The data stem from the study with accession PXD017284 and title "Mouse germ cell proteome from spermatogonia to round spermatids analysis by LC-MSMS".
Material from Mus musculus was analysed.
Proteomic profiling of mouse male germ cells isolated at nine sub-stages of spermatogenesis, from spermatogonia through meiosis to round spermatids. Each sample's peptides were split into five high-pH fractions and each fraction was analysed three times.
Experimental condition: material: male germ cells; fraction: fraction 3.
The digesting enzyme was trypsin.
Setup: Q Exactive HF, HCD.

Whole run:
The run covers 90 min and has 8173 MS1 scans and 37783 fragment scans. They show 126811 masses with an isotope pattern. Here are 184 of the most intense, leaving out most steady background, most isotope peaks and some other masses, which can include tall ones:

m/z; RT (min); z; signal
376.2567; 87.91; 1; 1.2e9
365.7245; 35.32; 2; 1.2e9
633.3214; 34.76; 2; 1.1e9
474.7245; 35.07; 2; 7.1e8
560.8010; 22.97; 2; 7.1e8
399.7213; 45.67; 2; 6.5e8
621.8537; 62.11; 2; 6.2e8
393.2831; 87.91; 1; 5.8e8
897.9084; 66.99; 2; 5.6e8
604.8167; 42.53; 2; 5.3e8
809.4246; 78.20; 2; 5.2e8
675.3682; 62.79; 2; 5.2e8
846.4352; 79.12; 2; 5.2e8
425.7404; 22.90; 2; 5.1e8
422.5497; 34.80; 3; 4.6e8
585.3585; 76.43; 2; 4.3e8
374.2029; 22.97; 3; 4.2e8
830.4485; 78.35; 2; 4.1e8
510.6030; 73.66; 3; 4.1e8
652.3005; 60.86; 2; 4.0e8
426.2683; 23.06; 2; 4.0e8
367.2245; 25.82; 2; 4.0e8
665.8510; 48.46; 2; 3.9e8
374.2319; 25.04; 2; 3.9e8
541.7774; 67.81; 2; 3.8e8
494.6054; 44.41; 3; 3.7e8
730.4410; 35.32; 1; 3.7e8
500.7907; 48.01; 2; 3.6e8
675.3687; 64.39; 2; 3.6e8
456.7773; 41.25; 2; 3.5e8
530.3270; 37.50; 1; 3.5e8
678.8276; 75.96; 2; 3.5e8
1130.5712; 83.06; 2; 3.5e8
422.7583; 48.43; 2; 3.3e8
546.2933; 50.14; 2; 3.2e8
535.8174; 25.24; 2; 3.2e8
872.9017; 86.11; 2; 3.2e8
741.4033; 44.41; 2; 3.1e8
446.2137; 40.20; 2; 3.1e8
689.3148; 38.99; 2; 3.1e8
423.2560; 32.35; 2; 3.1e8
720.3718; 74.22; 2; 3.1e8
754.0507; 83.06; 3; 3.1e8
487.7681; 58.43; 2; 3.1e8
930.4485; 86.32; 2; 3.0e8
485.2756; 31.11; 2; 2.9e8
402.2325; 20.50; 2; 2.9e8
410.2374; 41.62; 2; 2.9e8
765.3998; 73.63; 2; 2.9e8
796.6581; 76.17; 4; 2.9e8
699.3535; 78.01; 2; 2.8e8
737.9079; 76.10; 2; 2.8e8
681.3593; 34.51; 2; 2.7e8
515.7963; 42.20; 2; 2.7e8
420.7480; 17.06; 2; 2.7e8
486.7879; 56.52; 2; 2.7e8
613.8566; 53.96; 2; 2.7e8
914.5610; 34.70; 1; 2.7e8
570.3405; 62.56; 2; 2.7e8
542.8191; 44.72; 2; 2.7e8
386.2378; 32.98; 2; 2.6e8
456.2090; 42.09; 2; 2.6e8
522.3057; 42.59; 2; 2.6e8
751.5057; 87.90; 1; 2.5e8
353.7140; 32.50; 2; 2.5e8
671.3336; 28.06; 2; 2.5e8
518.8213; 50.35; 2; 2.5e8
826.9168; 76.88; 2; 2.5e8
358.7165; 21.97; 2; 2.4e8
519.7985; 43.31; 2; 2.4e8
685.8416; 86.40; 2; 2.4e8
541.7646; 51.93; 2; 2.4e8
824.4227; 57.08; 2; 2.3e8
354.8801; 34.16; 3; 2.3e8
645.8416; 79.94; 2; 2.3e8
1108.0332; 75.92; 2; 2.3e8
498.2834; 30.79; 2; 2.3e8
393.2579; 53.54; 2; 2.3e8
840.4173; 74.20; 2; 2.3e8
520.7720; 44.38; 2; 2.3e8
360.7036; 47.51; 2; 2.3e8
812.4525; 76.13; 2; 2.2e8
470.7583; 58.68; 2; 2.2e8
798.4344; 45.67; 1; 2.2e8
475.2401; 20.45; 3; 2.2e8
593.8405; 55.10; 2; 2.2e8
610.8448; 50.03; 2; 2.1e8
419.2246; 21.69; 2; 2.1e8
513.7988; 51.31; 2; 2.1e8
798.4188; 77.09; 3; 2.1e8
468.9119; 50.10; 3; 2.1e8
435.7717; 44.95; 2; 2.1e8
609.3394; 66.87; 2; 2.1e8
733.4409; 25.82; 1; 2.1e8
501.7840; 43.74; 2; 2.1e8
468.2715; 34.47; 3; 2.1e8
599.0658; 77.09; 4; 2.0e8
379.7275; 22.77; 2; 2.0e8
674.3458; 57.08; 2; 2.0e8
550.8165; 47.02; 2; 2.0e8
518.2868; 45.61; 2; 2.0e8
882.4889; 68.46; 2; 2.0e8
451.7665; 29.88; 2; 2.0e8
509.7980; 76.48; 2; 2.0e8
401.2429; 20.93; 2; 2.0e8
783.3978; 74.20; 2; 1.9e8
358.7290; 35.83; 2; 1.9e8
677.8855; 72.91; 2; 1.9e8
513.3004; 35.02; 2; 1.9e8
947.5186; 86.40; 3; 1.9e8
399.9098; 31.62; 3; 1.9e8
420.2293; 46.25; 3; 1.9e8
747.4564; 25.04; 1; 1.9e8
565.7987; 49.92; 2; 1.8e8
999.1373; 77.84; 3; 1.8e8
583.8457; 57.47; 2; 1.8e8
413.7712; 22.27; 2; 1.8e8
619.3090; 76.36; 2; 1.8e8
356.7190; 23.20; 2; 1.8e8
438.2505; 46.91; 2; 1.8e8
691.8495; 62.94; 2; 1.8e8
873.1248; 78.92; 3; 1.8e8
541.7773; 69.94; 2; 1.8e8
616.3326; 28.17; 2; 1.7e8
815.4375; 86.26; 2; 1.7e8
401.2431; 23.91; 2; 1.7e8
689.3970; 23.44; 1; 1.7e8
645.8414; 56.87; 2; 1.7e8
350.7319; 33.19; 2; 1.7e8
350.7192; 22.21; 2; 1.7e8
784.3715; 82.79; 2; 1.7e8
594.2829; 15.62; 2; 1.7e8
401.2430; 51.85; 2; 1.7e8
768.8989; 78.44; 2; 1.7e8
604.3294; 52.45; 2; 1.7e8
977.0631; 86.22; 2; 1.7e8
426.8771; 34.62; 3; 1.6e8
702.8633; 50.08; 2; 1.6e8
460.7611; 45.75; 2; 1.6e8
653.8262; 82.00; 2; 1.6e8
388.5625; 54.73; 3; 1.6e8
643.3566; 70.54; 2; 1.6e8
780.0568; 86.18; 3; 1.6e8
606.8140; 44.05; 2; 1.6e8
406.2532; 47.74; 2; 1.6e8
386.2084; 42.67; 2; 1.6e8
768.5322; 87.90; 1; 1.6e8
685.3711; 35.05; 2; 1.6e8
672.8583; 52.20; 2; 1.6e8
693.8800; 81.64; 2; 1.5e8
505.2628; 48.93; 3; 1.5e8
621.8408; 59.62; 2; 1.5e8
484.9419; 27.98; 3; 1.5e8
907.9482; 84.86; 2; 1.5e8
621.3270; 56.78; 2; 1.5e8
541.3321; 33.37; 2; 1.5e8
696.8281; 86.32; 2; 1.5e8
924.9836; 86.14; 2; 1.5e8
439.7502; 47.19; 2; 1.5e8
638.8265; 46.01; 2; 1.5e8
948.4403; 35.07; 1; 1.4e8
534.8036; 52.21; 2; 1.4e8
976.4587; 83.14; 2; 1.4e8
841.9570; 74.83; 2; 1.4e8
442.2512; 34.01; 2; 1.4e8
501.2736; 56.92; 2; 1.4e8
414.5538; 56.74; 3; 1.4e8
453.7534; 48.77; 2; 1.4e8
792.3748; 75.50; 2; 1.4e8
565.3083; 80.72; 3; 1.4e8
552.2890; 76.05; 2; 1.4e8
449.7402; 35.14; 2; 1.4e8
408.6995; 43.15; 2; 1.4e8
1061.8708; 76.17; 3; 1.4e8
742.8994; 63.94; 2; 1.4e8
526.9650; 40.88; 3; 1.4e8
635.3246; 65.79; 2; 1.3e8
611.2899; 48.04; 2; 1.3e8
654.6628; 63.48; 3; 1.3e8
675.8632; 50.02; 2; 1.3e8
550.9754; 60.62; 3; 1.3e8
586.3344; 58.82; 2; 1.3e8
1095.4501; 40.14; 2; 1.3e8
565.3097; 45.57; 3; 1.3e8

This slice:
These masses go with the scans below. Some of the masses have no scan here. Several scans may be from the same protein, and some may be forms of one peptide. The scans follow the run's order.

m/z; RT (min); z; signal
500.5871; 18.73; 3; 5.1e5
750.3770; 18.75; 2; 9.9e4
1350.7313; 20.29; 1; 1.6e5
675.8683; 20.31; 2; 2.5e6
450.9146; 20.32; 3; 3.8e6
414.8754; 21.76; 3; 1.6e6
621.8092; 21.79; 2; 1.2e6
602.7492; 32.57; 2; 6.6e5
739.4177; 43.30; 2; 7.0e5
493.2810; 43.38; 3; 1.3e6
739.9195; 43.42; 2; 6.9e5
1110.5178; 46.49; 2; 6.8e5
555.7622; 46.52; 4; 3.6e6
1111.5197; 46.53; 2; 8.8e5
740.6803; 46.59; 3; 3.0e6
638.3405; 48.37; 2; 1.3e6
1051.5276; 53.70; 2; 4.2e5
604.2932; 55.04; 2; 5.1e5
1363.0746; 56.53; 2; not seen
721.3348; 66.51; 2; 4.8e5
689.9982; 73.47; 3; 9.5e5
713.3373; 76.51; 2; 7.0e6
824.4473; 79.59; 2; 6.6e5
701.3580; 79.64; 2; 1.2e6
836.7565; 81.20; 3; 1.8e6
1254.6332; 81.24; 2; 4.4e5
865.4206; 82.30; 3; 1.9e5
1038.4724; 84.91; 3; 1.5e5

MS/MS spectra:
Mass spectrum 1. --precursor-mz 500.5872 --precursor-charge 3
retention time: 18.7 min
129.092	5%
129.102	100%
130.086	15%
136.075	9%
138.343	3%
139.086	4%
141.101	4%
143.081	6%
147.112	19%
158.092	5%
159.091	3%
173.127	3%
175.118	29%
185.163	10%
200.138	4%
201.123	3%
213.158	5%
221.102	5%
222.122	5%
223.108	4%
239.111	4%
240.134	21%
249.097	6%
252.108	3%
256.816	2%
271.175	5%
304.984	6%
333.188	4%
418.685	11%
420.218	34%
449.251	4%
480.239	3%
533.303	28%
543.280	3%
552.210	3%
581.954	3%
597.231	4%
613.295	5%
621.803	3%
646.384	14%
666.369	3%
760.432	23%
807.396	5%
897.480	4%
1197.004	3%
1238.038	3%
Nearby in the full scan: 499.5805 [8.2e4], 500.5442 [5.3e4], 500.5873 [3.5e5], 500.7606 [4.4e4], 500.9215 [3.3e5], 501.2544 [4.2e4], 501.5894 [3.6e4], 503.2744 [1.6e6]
Suggested sequence: EKGSSNHNLLSASR
Estimated probability: 99%
From: Conserved oligomeric Golgi complex subunit 7 (Cog7, Q3UM29)
Marked peaks: y1 at 175.12, y3 at 333.19, y4 at 420.22, y5 at 533.30, y6 at 646.38, y7 at 760.43, y8 at 897.48, y8++ at 449.25, y12++ at 621.80, y1-NH3 at 158.09, y12-NH3++ at 613.30, b2-H2O at 240.13, b8-H2O++ at 418.69, int(LS-CO) at 173.13, int(LS) at 201.12, int(NH) at 252.11

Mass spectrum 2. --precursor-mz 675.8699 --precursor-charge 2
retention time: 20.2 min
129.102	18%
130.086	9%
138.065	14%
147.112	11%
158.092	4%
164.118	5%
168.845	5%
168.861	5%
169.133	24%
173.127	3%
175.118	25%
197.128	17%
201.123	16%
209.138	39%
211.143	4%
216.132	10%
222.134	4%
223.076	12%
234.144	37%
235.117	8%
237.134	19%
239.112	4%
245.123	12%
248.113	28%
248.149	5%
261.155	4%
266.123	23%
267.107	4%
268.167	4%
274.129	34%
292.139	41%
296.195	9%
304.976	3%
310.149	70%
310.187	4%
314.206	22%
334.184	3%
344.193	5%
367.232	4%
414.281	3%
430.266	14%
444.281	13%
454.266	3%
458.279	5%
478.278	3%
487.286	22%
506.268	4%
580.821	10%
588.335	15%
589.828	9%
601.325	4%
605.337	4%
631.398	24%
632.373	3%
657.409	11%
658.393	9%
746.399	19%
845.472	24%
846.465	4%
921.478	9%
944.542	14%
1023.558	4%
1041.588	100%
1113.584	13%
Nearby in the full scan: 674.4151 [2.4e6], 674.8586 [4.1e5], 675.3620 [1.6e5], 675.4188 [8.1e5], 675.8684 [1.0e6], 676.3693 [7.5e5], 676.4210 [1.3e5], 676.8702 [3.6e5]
Suggested sequence: ATHPVVASTGPVSK
Estimated probability: 99%
From: Ubiquitin carboxyl-terminal hydrolase 36 (Usp36, B1AQJ2)
Marked peaks: y1 at 147.11, y2 at 234.14, y4 at 430.27, y5 at 487.29, y6 at 588.34, y8 at 746.40, y9 at 845.47, y10 at 944.54, y11 at 1041.59, y12++ at 589.83, b3 at 310.15, b5 at 506.27, b6 at 605.34, b10 at 921.48, y1-H2O at 129.10, y1-NH3 at 130.09, y2-H2O at 216.13, y12-H2O++ at 580.82, b3-H2O at 292.14, a5 at 478.28, int(PV-CO) at 169.13, int(PV) at 197.13, int(HP) at 235.12, int(TH) at 239.11, int(PVV) at 296.20, int(HPV) at 334.18, int(PVVA) at 367.23, int(PVVAS) at 454.27

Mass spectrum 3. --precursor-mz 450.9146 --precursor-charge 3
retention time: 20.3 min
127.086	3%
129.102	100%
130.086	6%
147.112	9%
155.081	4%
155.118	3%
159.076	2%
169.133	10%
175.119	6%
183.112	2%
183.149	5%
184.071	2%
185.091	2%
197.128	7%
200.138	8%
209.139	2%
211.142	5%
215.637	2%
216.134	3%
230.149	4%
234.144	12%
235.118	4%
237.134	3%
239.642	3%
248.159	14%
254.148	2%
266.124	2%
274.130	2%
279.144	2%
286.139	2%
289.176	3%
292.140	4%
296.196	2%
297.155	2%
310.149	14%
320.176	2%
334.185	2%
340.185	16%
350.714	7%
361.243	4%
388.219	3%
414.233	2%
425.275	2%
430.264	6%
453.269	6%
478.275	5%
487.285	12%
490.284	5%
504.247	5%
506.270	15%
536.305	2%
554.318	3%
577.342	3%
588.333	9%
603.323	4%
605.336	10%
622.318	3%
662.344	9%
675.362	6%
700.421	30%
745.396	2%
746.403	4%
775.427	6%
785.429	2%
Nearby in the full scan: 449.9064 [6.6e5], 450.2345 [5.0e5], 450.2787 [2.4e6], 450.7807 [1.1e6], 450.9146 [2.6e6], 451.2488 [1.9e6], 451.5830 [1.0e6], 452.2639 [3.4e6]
The same neutral mass as scan 2, at another charge and at about the same time. The peaks in common include that scan's b5, b6, y1, y2, y4, y5, y6 and y8.
Suggested sequence: ATHPVVASTGPVSK
Estimated probability: 99%
From: Ubiquitin carboxyl-terminal hydrolase 36 (Usp36, B1AQJ2)
Marked peaks: y1 at 147.11, y2 at 234.14, y4 at 430.26, y4++ at 215.64, y5 at 487.29, y6 at 588.33, y7 at 675.36, y8 at 746.40, b3 at 310.15, b5 at 506.27, b6 at 605.34, y1-H2O at 129.10, y1-NH3 at 130.09, y2-H2O at 216.13, y9-H2O++ at 414.23, b2-H2O at 155.08, b3-H2O at 292.14, b8-H2O at 745.40, a5 at 478.28, a6 at 577.34, int(GPV) at 254.15, int(PVV) at 296.20, int(HPV) at 334.19

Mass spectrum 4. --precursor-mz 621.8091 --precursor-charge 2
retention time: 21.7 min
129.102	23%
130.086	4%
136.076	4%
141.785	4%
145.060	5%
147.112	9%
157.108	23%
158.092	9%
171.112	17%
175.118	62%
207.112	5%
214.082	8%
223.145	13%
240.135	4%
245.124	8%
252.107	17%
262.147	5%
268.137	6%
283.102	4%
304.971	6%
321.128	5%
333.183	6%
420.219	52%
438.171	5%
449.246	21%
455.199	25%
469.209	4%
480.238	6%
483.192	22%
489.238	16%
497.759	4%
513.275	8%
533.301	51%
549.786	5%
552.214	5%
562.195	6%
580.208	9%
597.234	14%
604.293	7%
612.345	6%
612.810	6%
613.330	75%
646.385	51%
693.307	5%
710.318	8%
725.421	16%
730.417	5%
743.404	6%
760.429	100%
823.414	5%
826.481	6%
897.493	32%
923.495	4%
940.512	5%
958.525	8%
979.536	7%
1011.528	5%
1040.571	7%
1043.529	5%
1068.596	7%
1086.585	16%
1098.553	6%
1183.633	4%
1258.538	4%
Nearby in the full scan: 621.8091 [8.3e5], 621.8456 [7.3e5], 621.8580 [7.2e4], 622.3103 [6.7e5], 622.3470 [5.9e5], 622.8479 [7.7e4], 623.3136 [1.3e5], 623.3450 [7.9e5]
Relative to scan 1, the neutral mass is about 257.14 Da lighter. Shared peaks include that scan's y1, y3, y4, y5, y6, y7, y8 and y8++.
Suggested sequence: GSSNHNLLSASR
Estimated probability: 99%
From: Conserved oligomeric Golgi complex subunit 7 (Cog7, Q3UM29)
Marked peaks: y1 at 175.12, y2 at 262.15, y3 at 333.18, y4 at 420.22, y5 at 533.30, y6 at 646.39, y7 at 760.43, y8 at 897.49, y8++ at 449.25, y9 at 1011.53, y10 at 1098.55, y10++ at 549.79, b2 at 145.06, b5 at 483.19, b6 at 597.23, b7 at 710.32, y1-H2O at 157.11, y1-NH3 at 158.09, y2-NH3 at 245.12, y7-NH3 at 743.40, y9-NH3++ at 497.76, b3-H2O at 214.08, b6-NH3 at 580.21, a5 at 455.20, parent-H2O++ at 612.81, int(NH) at 252.11

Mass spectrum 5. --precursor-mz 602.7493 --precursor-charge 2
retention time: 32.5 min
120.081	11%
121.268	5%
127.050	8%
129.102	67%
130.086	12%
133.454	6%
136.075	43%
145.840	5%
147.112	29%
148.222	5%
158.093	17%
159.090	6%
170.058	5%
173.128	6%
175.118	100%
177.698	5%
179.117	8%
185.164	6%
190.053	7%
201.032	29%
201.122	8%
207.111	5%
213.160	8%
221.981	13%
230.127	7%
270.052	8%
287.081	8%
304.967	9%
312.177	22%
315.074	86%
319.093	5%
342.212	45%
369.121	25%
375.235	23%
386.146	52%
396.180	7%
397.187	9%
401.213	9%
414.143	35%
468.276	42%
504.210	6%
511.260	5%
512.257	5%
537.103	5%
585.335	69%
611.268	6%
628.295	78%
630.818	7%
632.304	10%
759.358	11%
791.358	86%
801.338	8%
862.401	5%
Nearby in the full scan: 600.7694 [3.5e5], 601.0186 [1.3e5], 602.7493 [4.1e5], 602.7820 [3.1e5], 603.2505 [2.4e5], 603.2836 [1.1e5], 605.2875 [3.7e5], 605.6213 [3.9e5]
Suggested sequence: C[Pyro-carbamidomethyl]GNVYC[Carbamidomethyl]GVHR
Estimated probability: 75%
Could also be: other [25%]
From: AN1-type zinc finger protein 6 (Zfand6, Q9DCH6), if the peptide is right
Marked peaks: y1 at 175.12, y2 at 312.18, y5 at 628.30, y6 at 791.36, y6++ at 396.18, b2 at 201.03, b3 at 315.07, b4 at 414.14, y1-NH3 at 158.09, y5-NH3 at 611.27, a3 at 287.08, a4 at 386.15, immonium Y at 136.08

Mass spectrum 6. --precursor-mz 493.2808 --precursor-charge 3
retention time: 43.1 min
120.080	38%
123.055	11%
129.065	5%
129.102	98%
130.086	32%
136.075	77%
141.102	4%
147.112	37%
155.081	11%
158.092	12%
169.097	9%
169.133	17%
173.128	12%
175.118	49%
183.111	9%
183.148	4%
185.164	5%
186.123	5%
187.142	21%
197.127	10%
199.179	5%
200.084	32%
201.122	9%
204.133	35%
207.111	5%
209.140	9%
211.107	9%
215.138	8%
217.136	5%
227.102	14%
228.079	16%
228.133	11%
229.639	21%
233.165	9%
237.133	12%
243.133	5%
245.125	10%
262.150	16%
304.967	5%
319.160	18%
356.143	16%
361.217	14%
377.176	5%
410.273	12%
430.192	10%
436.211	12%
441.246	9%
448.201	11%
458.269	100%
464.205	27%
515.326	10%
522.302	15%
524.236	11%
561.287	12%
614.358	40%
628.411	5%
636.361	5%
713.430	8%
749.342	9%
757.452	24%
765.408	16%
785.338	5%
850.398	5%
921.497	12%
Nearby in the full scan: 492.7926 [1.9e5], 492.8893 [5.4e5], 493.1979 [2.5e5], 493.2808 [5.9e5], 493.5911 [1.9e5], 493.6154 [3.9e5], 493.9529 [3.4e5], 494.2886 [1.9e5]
Suggested sequence: KLPAPEEVGVPVSR
Estimated probability: 99%
From: Ubiquitin carboxyl-terminal hydrolase 36 (Usp36, B1AQJ2)
Marked peaks: y1 at 175.12, y2 at 262.15, y3 at 361.22, y4 at 458.27, y4++ at 229.64, y6 at 614.36, y7 at 713.43, b4 at 410.27, b6 at 636.36, b7 at 765.41, b9 at 921.50, y1-NH3 at 158.09, y2-NH3 at 245.13, y4-NH3 at 441.25, b4-NH3++ at 197.13, int(PEE) at 356.14, int(PAPEE) at 524.24

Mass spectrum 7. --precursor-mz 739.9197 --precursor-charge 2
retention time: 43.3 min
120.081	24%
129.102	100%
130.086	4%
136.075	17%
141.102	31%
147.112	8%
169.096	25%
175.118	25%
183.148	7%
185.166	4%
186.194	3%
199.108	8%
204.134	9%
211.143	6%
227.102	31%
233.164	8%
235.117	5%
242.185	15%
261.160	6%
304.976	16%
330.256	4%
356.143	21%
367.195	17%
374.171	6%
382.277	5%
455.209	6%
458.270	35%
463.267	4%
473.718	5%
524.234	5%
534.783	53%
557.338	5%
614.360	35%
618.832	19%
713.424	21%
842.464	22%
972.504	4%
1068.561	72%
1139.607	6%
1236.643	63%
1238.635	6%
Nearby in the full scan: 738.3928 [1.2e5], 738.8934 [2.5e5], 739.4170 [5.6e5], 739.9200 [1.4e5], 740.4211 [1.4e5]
Suggested sequence: KLPAPEEVGVPVSR isolated at M+1
Estimated probability: 99%
From: Ubiquitin carboxyl-terminal hydrolase 36 (Usp36, B1AQJ2)
Marked peaks: y1 at 175.12, y4 at 458.27, y5 at 557.34, y6 at 614.36, y7 at 713.42, y8 at 842.46, y10 at 1068.56, y10++ at 534.78, y11 at 1139.61, y12 at 1236.64, y12++ at 618.83, b2 at 242.19, int(PA-CO) at 141.10, int(PA) at 169.10, int(LP-CO) at 183.15, int(PE-CO) at 199.11, int(LP) at 211.14, int(PE) at 227.10, int(PEE) at 356.14, int(PEEV) at 455.21, int(PAPEE) at 524.23

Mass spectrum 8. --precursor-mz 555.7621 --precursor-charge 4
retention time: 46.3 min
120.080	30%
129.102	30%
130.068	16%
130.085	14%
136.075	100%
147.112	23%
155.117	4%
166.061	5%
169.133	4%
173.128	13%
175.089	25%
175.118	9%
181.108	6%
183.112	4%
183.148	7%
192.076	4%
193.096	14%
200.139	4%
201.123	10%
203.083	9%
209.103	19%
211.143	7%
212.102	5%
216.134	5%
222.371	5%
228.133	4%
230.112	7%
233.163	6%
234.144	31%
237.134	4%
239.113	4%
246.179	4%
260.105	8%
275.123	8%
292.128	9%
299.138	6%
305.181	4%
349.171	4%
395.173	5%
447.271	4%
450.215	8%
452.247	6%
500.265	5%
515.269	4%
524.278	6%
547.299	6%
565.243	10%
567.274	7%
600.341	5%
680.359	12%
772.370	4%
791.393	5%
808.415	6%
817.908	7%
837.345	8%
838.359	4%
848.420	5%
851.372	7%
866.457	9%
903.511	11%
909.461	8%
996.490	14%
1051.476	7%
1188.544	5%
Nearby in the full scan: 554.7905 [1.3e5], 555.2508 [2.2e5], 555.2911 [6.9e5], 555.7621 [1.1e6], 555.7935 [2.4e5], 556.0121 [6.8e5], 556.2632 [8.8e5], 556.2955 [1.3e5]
Suggested sequence: MAGYYPLVHHTLGSQDTDSK
Estimated probability: 99%
From: 5'-nucleotidase domain-containing protein 1 (Nt5dc1, Q8C5P5)
Marked peaks: y1 at 147.11, y2 at 234.14, y3 at 349.17, y3++ at 175.09, y4 at 450.22, y5 at 565.24, y8 at 837.35, y10 at 1051.48, y11 at 1188.54, y15++ at 817.91, b2 at 203.08, b3 at 260.11, y1-H2O at 129.10, y1-NH3 at 130.09, y2-H2O at 216.13, int(PL-CO) at 183.15, int(PL) at 211.14, int(VH) at 237.13, int(HT) at 239.11, int(HH) at 275.12, int(AGY) at 292.13, int(PLVH) at 447.27, immonium Y at 136.08
Probable co-eluting peptide: ISTQLDFASK (2+), giving b2 at 201.12, y3 at 305.18, y4 at 452.25, y5 at 567.27, y6 at 680.36, y7 at 808.42, y8 at 909.46, y9 at 996.49

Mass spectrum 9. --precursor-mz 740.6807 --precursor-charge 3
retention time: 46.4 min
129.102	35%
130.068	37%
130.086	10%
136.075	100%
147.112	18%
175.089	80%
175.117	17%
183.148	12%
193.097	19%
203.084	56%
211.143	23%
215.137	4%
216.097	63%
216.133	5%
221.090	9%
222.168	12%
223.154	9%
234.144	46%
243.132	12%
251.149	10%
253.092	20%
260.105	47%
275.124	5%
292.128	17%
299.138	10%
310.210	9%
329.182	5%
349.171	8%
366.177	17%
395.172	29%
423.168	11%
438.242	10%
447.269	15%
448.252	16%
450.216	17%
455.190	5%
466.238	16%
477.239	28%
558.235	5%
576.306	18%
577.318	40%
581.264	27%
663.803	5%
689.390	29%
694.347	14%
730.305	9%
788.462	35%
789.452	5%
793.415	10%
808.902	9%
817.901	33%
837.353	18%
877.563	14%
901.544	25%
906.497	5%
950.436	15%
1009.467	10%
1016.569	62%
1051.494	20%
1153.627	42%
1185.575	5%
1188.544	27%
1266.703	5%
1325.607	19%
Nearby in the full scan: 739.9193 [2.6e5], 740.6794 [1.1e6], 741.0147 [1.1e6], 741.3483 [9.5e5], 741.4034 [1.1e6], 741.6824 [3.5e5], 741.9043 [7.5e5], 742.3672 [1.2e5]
The same neutral mass as scan 8, at another charge and at about the same time. Shared peaks include that scan's y2, y3, y3++, y4, y8, y10, y11 and y15++.
Suggested sequence: MAGYYPLVHHTLGSQDTDSK
Estimated probability: 99%
From: 5'-nucleotidase domain-containing protein 1 (Nt5dc1, Q8C5P5)
Marked peaks: y1 at 147.11, y2 at 234.14, y3 at 349.17, y3++ at 175.09, y4 at 450.22, y8 at 837.35, y9 at 950.44, y10 at 1051.49, y11 at 1188.54, y12 at 1325.61, y15++ at 817.90, b2 at 203.08, b3 at 260.11, b4 at 423.17, y1-H2O at 129.10, y1-NH3 at 130.09, y2-H2O at 216.13, y15-H2O++ at 808.90, a4 at 395.17, int(PL-CO) at 183.15, int(GY-CO) at 193.10, int(PL) at 211.14, int(TL) at 215.14, int(GY) at 221.09, int(HH) at 275.12, int(AGY) at 292.13, int(PLV) at 310.21, int(PLVH) at 447.27, int(AGYY) at 455.19, immonium Y at 136.08
Probable co-eluting peptide: SQIHDIVLVGGSTR (2+), giving y1 at 175.12, b2 at 216.10, b3 at 329.18, b4 at 466.24, y5 at 477.24, y6 at 576.31, b5 at 581.26, y7 at 689.39, b6 at 694.35, y8 at 788.46, b7 at 793.42, y9 at 901.54, b8 at 906.50, y10 at 1016.57, y11 at 1153.63, y12 at 1266.70

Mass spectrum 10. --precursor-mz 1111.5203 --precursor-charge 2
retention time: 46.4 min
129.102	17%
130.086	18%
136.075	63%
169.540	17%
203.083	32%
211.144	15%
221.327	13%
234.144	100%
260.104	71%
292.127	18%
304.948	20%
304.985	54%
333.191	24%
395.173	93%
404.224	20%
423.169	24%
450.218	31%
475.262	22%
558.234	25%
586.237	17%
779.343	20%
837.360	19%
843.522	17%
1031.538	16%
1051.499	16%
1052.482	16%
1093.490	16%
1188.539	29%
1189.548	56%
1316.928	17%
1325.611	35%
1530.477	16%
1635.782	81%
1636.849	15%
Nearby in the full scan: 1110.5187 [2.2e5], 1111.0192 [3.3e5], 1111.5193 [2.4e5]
Suggested sequence: MAGYYPLVHHTLGSQDTDSK isolated at M+2
Estimated probability: 99%
From: 5'-nucleotidase domain-containing protein 1 (Nt5dc1, Q8C5P5)
Marked peaks: y2 at 234.14, y4 at 450.22, y8 at 837.36, y10 at 1051.50, y11 at 1188.54, y12 at 1325.61, b2 at 203.08, b3 at 260.10, b4 at 423.17, b5 at 586.24, y1-H2O at 129.10, y1-NH3 at 130.09, a4 at 395.17, a5 at 558.23, int(PL) at 211.14, int(AGY) at 292.13, immonium Y at 136.08, y11 13C at 1189.55

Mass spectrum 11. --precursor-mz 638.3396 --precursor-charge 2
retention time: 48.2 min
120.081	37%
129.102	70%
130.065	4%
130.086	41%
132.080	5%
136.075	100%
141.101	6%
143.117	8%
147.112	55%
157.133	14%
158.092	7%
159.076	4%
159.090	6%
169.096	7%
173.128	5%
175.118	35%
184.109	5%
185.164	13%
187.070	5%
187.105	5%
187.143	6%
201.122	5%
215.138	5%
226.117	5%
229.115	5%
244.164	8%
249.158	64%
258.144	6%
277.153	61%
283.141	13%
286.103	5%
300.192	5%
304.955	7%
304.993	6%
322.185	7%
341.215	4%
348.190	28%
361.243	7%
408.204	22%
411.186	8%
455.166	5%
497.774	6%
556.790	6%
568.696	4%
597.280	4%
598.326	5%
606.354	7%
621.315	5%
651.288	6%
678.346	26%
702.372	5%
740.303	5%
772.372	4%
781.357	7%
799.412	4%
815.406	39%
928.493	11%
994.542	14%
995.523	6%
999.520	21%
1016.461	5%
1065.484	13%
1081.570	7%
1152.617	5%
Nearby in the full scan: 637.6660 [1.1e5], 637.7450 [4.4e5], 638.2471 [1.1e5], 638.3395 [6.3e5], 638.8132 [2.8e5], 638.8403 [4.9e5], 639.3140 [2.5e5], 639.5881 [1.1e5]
Suggested sequence: YLAIHGMETIK
Estimated probability: 99%
From: Zinc finger protein 346 (Znf346, Q9R0B7)
Marked peaks: y1 at 147.11, y3 at 361.24, y6 at 678.35, y7 at 815.41, y7++ at 408.20, y8 at 928.49, y9 at 999.52, b2 at 277.15, b3 at 348.19, b5 at 598.33, y1-H2O at 129.10, y1-NH3 at 130.09, a2 at 249.16, int(TI-CO) at 187.14, int(TI) at 215.14, int(AIH) at 322.19, int(HGME) at 455.17, immonium Y at 136.08

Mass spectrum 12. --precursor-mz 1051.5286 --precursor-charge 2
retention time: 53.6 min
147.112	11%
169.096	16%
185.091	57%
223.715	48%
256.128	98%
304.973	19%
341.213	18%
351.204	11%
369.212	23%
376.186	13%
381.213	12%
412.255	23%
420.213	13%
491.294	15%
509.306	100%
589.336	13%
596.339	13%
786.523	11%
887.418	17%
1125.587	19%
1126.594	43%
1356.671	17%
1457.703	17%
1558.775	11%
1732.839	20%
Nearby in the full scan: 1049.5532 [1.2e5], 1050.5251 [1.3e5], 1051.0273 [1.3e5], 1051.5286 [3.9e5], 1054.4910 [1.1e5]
Suggested sequence: SPALSSTTTEPTSLMSPPPAK isolated at M+2
Estimated probability: 90%
From: Ubiquitin carboxyl-terminal hydrolase 36 (Usp36, B1AQJ2)
Marked peaks: y1 at 147.11, y4 at 412.26, y5 at 509.31, y6 at 596.34, y11 at 1125.59, b2 at 185.09, b3 at 256.13, b4 at 369.21, b4-H2O at 351.20, int(PA) at 169.10, y11 13C at 1126.59

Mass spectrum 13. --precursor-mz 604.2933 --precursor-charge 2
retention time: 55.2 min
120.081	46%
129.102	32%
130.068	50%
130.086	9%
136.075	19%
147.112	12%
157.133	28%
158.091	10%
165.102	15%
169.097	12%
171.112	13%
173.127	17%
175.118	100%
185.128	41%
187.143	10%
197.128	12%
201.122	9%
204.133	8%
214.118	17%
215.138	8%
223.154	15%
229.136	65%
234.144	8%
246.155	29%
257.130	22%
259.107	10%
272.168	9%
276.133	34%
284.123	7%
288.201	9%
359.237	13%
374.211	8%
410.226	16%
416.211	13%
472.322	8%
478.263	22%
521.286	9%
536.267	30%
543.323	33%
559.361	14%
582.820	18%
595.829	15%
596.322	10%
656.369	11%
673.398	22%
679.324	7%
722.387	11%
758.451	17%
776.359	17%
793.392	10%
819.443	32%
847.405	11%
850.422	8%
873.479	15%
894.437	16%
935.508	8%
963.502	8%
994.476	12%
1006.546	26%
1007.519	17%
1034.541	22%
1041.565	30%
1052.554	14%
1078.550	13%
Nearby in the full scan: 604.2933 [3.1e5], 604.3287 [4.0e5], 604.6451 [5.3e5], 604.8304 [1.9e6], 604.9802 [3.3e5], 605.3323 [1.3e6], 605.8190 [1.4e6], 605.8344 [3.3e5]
Suggested sequence: unassigned

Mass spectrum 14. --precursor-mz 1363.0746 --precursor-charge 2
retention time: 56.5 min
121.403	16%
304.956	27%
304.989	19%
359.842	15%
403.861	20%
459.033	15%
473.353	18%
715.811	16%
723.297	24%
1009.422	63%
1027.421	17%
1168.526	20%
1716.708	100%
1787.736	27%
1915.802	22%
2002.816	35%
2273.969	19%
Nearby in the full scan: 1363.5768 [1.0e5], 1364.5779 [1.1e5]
Suggested sequence: [Acetyl]-AQETNHSQAPMLC[Carbamidomethyl]STGC[Carbamidomethyl]GFYGNPR
Estimated probability: 60%
Could also be: other [40%]
From: AN1-type zinc finger protein 6 (Zfand6, Q9DCH6), if the peptide is right
Marked peaks: y9 at 1027.42, y15 at 1716.71, y16 at 1787.74, y17 at 1915.80, y18 at 2002.82, b6 at 723.30, b9 at 1009.42

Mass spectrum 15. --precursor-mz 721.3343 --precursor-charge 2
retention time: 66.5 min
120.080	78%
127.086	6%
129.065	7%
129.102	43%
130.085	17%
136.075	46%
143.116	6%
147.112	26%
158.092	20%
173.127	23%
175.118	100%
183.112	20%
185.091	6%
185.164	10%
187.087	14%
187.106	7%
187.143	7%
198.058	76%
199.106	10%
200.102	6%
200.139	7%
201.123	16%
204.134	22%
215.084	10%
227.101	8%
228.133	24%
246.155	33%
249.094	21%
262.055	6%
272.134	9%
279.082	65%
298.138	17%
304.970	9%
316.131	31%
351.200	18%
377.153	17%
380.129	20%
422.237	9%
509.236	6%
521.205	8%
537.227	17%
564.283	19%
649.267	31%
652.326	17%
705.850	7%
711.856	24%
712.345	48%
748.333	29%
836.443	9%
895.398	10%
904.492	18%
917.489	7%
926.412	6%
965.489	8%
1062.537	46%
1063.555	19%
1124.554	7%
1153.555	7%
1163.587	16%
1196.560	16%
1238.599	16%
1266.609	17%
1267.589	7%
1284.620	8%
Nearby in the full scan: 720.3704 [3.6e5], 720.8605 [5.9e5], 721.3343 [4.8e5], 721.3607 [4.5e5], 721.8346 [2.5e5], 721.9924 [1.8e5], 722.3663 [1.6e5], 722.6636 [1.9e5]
Suggested sequence: MM[Oxidation]TPEALTEAFGK
Estimated probability: 85%
Could also be: M[Oxidation]MTPEALTEAFGK [15%]
The fragments leave the site open.
From: 5'-nucleotidase domain-containing protein 1 (Nt5dc1, Q8C5P5)
Marked peaks, assuming the first: y1 at 147.11, y2 at 204.13, y3 at 351.20, y4 at 422.24, y6 at 652.33, y8 at 836.44, y9 at 965.49, y10 at 1062.54, y11 at 1163.59, b2 at 279.08, b3 at 380.13, y1-H2O at 129.10, y1-NH3 at 130.09, y2-NH3 at 187.11, b2-CH4SO at 215.08, b3-CH4SO at 316.13, int(PEA) at 298.14, immonium F at 120.08

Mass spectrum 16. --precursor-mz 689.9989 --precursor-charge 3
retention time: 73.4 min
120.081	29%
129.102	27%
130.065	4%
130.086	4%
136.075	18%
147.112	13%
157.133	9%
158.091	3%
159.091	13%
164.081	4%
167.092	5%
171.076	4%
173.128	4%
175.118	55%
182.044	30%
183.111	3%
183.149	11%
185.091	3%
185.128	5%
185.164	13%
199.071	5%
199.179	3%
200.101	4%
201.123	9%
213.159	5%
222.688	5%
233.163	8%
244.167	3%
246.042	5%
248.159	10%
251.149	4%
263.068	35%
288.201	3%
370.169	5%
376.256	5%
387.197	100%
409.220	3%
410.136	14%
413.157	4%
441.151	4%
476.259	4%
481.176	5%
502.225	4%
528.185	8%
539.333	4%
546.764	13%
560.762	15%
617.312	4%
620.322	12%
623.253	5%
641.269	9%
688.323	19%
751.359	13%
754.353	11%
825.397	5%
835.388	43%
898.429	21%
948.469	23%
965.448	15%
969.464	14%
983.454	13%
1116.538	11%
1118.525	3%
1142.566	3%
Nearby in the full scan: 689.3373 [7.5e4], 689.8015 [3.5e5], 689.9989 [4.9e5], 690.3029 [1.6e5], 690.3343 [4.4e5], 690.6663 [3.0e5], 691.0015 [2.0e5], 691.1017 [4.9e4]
Suggested sequence: N[Deamidated]GMHSLIATGHLFSVDPDR
Estimated probability: 98%
From: Pre-rRNA-processing protein TSR1 homolog (Tsr1, Q5SWD9)
Marked peaks: y1 at 175.12, y3 at 387.20, y4 at 502.23, y6 at 688.32, y7 at 835.39, y8 at 948.47, y10 at 1142.57, b4 at 441.15, b5 at 528.19, b6 at 641.27, b7 at 754.35, b8 at 825.40, b10 at 983.45, b11++ at 560.76, b12++ at 617.31, y1-NH3 at 158.09, y3-NH3 at 370.17, b6-H2O at 623.25, b10-H2O at 965.45, a4 at 413.16, int(IA-CO) at 157.13, int(SL-CO) at 173.13, int(SL-H2O) at 183.11, int(IA) at 185.13, int(SL) at 201.12, int(HL) at 251.15, int(TGHL) at 409.22, immonium F at 120.08

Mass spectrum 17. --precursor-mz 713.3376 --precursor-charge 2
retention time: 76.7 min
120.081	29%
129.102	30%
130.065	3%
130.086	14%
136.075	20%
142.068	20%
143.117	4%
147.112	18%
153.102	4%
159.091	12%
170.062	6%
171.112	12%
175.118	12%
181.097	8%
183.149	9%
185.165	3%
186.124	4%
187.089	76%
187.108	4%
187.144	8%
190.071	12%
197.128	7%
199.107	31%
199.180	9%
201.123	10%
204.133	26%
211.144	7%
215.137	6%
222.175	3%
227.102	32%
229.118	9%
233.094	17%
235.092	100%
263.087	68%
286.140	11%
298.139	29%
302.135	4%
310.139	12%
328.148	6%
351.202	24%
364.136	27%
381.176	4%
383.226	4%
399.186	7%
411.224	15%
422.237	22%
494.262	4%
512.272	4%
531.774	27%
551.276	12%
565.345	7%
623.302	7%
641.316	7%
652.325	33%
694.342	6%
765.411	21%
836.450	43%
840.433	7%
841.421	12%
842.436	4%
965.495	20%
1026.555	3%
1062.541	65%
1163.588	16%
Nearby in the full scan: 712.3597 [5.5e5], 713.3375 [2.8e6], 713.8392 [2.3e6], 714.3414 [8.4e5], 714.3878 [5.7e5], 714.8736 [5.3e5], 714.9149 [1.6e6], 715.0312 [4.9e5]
Against scan 15, this peptide measures about 15.99 Da lighter. The peaks in common include scan 15's y2, y3, y4, y6, y8, y9, y10 and y11. Moved by the same mass: that scan's b2 to 263.09, b3 to 364.14.
Suggested sequence: MMTPEALTEAFGK
Estimated probability: 99%
From: 5'-nucleotidase domain-containing protein 1 (Nt5dc1, Q8C5P5)
Marked peaks: y1 at 147.11, y2 at 204.13, y3 at 351.20, y4 at 422.24, y5 at 551.28, y6 at 652.33, y7 at 765.41, y8 at 836.45, y9 at 965.50, y10 at 1062.54, y10++ at 531.77, y11 at 1163.59, b2 at 263.09, b3 at 364.14, y1-H2O at 129.10, y1-NH3 at 130.09, y2-H2O at 186.12, y2-NH3 at 187.11, a2 at 235.09, int(TP-CO) at 171.11, int(TP-H2O) at 181.10, int(LT-CO) at 187.14, int(LT-H2O) at 197.13, int(TP) at 199.11, int(LT) at 215.14, int(PE) at 227.10, int(MT) at 233.09, int(PEA) at 298.14, int(TEA) at 302.14, int(TPE-H2O) at 310.14, int(TPE) at 328.15, int(TPEA) at 399.19, int(PEAL) at 411.22, int(PEALT) at 512.27, int(PEALTE) at 641.32, immonium F at 120.08

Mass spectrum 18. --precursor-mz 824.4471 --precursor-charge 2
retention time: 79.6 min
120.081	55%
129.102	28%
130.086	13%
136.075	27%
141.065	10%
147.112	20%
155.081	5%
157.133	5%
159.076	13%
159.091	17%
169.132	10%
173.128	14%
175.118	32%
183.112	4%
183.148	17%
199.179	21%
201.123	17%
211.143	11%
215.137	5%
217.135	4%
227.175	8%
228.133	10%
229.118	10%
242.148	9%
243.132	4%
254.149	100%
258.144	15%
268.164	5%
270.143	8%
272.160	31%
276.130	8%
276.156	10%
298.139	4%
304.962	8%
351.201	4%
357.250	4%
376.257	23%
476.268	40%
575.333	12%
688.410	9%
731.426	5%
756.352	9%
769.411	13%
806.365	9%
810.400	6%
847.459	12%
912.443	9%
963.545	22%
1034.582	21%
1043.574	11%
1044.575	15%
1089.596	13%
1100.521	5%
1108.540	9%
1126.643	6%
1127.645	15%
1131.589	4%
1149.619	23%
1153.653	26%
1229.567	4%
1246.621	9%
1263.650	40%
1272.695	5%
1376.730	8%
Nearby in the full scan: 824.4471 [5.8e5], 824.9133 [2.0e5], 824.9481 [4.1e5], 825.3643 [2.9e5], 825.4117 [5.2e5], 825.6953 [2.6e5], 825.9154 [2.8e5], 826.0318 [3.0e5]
Suggested sequence: ASLINN[Deamidated]AFQLVSIEK
Estimated probability: 95%
Could also be: ASLIN[Deamidated]NAFQLVSIEK [5%]
The fragments leave the site open.
From: Endoplasmic reticulum aminopeptidase 1 (Erap1, Q9EQH2)
Marked peaks, assuming the first: y1 at 147.11, y2 at 276.16, y4 at 476.27, y5 at 575.33, y8 at 963.55, y9 at 1034.58, y10 at 1149.62, y11 at 1263.65, y12 at 1376.73, b2 at 159.08, b3 at 272.16, y1-H2O at 129.10, y1-NH3 at 130.09, y2-H2O at 258.14, y10-H2O at 1131.59, y11-NH3 at 1246.62, b2-H2O at 141.07, b3-H2O at 254.15, int(SL-CO) at 173.13, int(SL-H2O) at 183.11, int(LI-CO) at 199.18, int(SL) at 201.12, int(IE-CO) at 215.14, int(LI) at 227.18, int(IN) at 228.13, int(QL) at 242.15, int(IE) at 243.13, immonium F at 120.08

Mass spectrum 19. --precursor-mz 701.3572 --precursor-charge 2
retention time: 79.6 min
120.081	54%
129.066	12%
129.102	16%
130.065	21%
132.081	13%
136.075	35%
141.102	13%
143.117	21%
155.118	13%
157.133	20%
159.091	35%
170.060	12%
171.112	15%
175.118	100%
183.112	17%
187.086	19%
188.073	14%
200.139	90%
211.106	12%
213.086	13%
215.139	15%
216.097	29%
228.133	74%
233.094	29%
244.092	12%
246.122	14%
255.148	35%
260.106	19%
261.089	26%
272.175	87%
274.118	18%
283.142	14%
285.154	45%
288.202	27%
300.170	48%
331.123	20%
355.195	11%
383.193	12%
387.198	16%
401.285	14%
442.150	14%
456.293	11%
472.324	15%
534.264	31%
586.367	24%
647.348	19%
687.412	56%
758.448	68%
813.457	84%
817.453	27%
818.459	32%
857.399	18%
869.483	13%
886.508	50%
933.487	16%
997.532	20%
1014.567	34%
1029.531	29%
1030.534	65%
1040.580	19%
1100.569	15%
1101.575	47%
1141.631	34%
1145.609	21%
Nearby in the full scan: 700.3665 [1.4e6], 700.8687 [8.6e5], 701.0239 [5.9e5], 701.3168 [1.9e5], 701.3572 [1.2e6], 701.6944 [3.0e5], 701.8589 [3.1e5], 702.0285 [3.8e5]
Suggested sequence: METGGLPLELWR
Estimated probability: 90%
From: F-box only protein 10 (Fbxo10, Q7TQF2)
Marked peaks: y1 at 175.12, y6 at 813.46, y9 at 1040.58, y10 at 1141.63, b2 at 261.09, a2 at 233.09, immonium W at 159.09
Probable co-eluting peptide: WLAPDGLIFPDR (2+), giving b2 at 300.17, y3 at 387.20, y4 at 534.26, y5 at 647.35, y7 at 817.45, y9 at 1029.53, y10 at 1100.57

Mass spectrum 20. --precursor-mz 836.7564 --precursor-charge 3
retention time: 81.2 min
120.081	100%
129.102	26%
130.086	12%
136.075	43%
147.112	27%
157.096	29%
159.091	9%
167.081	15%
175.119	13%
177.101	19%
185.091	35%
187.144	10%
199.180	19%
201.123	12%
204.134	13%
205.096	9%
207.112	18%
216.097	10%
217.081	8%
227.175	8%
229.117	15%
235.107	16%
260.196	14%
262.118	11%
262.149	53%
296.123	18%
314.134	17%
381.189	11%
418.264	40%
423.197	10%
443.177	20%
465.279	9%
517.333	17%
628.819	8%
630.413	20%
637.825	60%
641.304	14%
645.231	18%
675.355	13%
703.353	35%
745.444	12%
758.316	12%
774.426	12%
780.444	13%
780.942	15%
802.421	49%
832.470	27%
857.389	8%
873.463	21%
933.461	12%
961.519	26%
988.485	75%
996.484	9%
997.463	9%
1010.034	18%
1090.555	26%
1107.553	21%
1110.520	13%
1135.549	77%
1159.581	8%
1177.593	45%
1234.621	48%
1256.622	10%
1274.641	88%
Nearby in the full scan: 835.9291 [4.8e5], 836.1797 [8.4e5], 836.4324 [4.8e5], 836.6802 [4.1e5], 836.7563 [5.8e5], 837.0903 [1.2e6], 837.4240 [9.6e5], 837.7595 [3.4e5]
Suggested sequence: AYLFAHVADFVPSEESDLVGTLK
Estimated probability: 99%
From: Pre-rRNA-processing protein TSR1 homolog (Tsr1, Q5SWD9)
Marked peaks: y1 at 147.11, y2 at 260.20, y4 at 418.26, y5 at 517.33, y6 at 630.41, y7 at 745.44, y8 at 832.47, y9 at 961.52, y10 at 1090.56, y11 at 1177.59, y12 at 1274.64, y12++ at 637.83, b2 at 235.11, b6 at 703.35, b7 at 802.42, b8 at 873.46, b9 at 988.49, b10 at 1135.55, b11 at 1234.62, y1-H2O at 129.10, y1-NH3 at 130.09, y4-NH3++ at 201.12, y11-H2O at 1159.58, y12-H2O at 1256.62, y12-H2O++ at 628.82, a2 at 207.11, a6 at 675.36, a7 at 774.43, a10 at 1107.55, int(VG) at 157.10, int(PS-H2O) at 167.08, int(PS) at 185.09, int(SE) at 217.08, int(DL) at 229.12, int(PSE-H2O) at 296.12, int(PSE) at 314.13, int(HVAD) at 423.20, int(PSEE) at 443.18, int(PSEESD) at 645.23, immonium F at 120.08, immonium Y at 136.08

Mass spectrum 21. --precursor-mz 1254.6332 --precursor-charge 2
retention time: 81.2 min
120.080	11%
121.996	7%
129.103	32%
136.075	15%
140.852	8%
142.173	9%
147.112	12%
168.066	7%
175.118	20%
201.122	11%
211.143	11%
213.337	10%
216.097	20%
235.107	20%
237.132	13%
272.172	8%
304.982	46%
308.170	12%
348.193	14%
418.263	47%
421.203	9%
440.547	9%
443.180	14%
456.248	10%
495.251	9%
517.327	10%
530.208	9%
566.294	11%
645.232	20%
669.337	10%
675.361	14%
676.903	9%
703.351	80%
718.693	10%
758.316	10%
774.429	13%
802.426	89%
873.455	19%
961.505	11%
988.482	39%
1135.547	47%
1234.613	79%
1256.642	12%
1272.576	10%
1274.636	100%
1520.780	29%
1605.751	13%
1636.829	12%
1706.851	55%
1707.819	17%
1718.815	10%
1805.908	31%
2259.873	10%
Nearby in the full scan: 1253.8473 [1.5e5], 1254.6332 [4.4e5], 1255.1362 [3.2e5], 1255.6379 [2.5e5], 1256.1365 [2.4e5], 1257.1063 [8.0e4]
Same neutral mass as scan 20, at another charge and at about the same time. Recurring here: that scan's b9, b10, b11, y1, y4, y5, y9 and y12.
Suggested sequence: AYLFAHVADFVPSEESDLVGTLK
Estimated probability: 99%
From: Pre-rRNA-processing protein TSR1 homolog (Tsr1, Q5SWD9)
Marked peaks: y1 at 147.11, y4 at 418.26, y5 at 517.33, y9 at 961.51, y12 at 1274.64, y14 at 1520.78, y16 at 1706.85, y17 at 1805.91, b2 at 235.11, b3 at 348.19, b4 at 495.25, b5 at 566.29, b6 at 703.35, b7 at 802.43, b8 at 873.46, b9 at 988.48, b10 at 1135.55, b11 at 1234.61, y1-H2O at 129.10, y12-H2O at 1256.64, a6 at 675.36, a7 at 774.43, int(HV) at 237.13, int(AHV) at 308.17, int(PSEES) at 530.21, int(PSEESD) at 645.23, immonium F at 120.08, immonium Y at 136.08

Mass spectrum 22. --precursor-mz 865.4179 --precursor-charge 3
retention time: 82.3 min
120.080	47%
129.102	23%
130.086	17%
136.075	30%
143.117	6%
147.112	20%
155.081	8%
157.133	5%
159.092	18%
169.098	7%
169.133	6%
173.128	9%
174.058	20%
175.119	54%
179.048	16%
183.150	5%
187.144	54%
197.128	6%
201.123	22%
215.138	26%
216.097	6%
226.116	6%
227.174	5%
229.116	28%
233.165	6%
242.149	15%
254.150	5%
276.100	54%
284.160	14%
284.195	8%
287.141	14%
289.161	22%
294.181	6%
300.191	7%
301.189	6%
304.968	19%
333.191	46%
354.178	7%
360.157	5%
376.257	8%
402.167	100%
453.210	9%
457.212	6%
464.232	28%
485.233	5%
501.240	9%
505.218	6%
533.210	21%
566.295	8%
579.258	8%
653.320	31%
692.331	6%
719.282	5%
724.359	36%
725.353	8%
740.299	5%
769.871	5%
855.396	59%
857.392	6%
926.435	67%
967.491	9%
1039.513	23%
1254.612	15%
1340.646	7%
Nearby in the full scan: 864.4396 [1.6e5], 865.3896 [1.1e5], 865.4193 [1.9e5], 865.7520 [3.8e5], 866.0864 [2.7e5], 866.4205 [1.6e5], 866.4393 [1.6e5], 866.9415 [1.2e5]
Suggested sequence: TLSVGPGHEFDSLGSALAMASLYDR
Estimated probability: 90%
From: F-box only protein 10 (Fbxo10, Q7TQF2)
Marked peaks: y1 at 175.12, y3 at 453.21, y4 at 566.30, y5 at 653.32, y6 at 724.36, y7 at 855.40, y8 at 926.44, y9 at 1039.51, y12 at 1254.61, b2 at 215.14, b13 at 1340.65, b2-H2O at 197.13, b3-H2O at 284.16, a2 at 187.14, int(GP) at 155.08, int(LS-CO) at 173.13, int(LS) at 201.12, int(GSA) at 216.10, int(VGP) at 254.15, int(LSV) at 300.19, immonium F at 120.08, immonium Y at 136.08

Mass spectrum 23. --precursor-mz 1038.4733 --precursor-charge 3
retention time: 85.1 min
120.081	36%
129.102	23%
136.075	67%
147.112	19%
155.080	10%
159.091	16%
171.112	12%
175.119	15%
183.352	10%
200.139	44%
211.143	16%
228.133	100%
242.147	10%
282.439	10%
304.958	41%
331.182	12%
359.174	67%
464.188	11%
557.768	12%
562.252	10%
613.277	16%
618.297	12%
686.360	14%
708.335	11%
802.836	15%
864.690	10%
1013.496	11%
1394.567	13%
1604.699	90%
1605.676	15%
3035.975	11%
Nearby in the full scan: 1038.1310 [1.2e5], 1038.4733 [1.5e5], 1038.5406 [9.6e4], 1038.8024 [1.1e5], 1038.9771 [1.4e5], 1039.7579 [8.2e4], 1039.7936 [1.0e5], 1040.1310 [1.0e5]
Suggested sequence: unknown

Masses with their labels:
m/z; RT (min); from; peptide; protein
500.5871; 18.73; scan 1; EKGSSNHNLLSASR; Cog7
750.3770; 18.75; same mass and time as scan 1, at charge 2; EKGSSNHNLLSASR; Cog7
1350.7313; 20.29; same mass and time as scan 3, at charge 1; ATHPVVASTGPVSK; Usp36
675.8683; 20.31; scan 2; ATHPVVASTGPVSK; Usp36
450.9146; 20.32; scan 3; ATHPVVASTGPVSK; Usp36
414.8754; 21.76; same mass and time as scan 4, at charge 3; GSSNHNLLSASR; Cog7
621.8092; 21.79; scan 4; GSSNHNLLSASR; Cog7
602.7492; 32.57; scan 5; C[Pyro-carbamidomethyl]GNVYC[Carbamidomethyl]GVHR (uncertain); Zfand6, if the peptide is right
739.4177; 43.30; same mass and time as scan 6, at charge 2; KLPAPEEVGVPVSR; Usp36
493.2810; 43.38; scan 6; KLPAPEEVGVPVSR; Usp36
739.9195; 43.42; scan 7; KLPAPEEVGVPVSR isolated at M+1; Usp36
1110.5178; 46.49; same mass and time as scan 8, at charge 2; MAGYYPLVHHTLGSQDTDSK; Nt5dc1
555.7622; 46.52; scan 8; MAGYYPLVHHTLGSQDTDSK; Nt5dc1
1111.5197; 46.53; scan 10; MAGYYPLVHHTLGSQDTDSK isolated at M+2; Nt5dc1
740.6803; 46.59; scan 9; MAGYYPLVHHTLGSQDTDSK; Nt5dc1
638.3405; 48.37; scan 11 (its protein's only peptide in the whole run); YLAIHGMETIK; Znf346 (rests on one peptide)
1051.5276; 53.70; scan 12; SPALSSTTTEPTSLMSPPPAK isolated at M+2; Usp36
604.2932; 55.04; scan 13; unknown; -
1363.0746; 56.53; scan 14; [Acetyl]-AQETNHSQAPMLC[Carbamidomethyl]STGC[Carbamidomethyl]GFYGNPR (uncertain); Zfand6, if the peptide is right
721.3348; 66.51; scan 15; MM[Oxidation]TPEALTEAFGK (site uncertain); Nt5dc1
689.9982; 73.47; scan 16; N[Deamidated]GMHSLIATGHLFSVDPDR; Tsr1
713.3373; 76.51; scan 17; MMTPEALTEAFGK; Nt5dc1
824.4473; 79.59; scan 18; ASLINN[Deamidated]AFQLVSIEK (site uncertain); Erap1
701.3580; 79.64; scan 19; METGGLPLELWR; Fbxo10
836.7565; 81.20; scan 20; AYLFAHVADFVPSEESDLVGTLK; Tsr1
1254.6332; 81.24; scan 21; AYLFAHVADFVPSEESDLVGTLK; Tsr1
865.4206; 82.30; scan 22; TLSVGPGHEFDSLGSALAMASLYDR; Fbxo10
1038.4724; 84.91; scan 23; unknown; -

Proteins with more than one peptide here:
- Scans 1 and 4: 2 peptides of Conserved oligomeric Golgi complex subunit 7 (Cog7, Q3UM29). These scans cover residues 555-568 of its 770 residues.
- Scans 2, 3, 6, 7 and 12: 3 peptides of Ubiquitin carboxyl-terminal hydrolase 36 (Usp36, B1AQJ2). These scans cover residues 477-490, 663-683 and 720-733 of its 1098 residues.
- Scans 8, 9, 10, 15 and 17: 2 peptides of 5'-nucleotidase domain-containing protein 1 (Nt5dc1, Q8C5P5). These scans cover residues 93-105 and 442-461 of its 467 residues.
- Scans 16, 20 and 21: 2 peptides of Pre-rRNA-processing protein TSR1 homolog (Tsr1, Q5SWD9). These scans cover residues 251-273 and 672-690 of its 803 residues.
- Scans 19 and 22: 2 peptides of F-box only protein 10 (Fbxo10, Q7TQF2). These scans cover residues 1-12 and 109-133 of its 950 residues.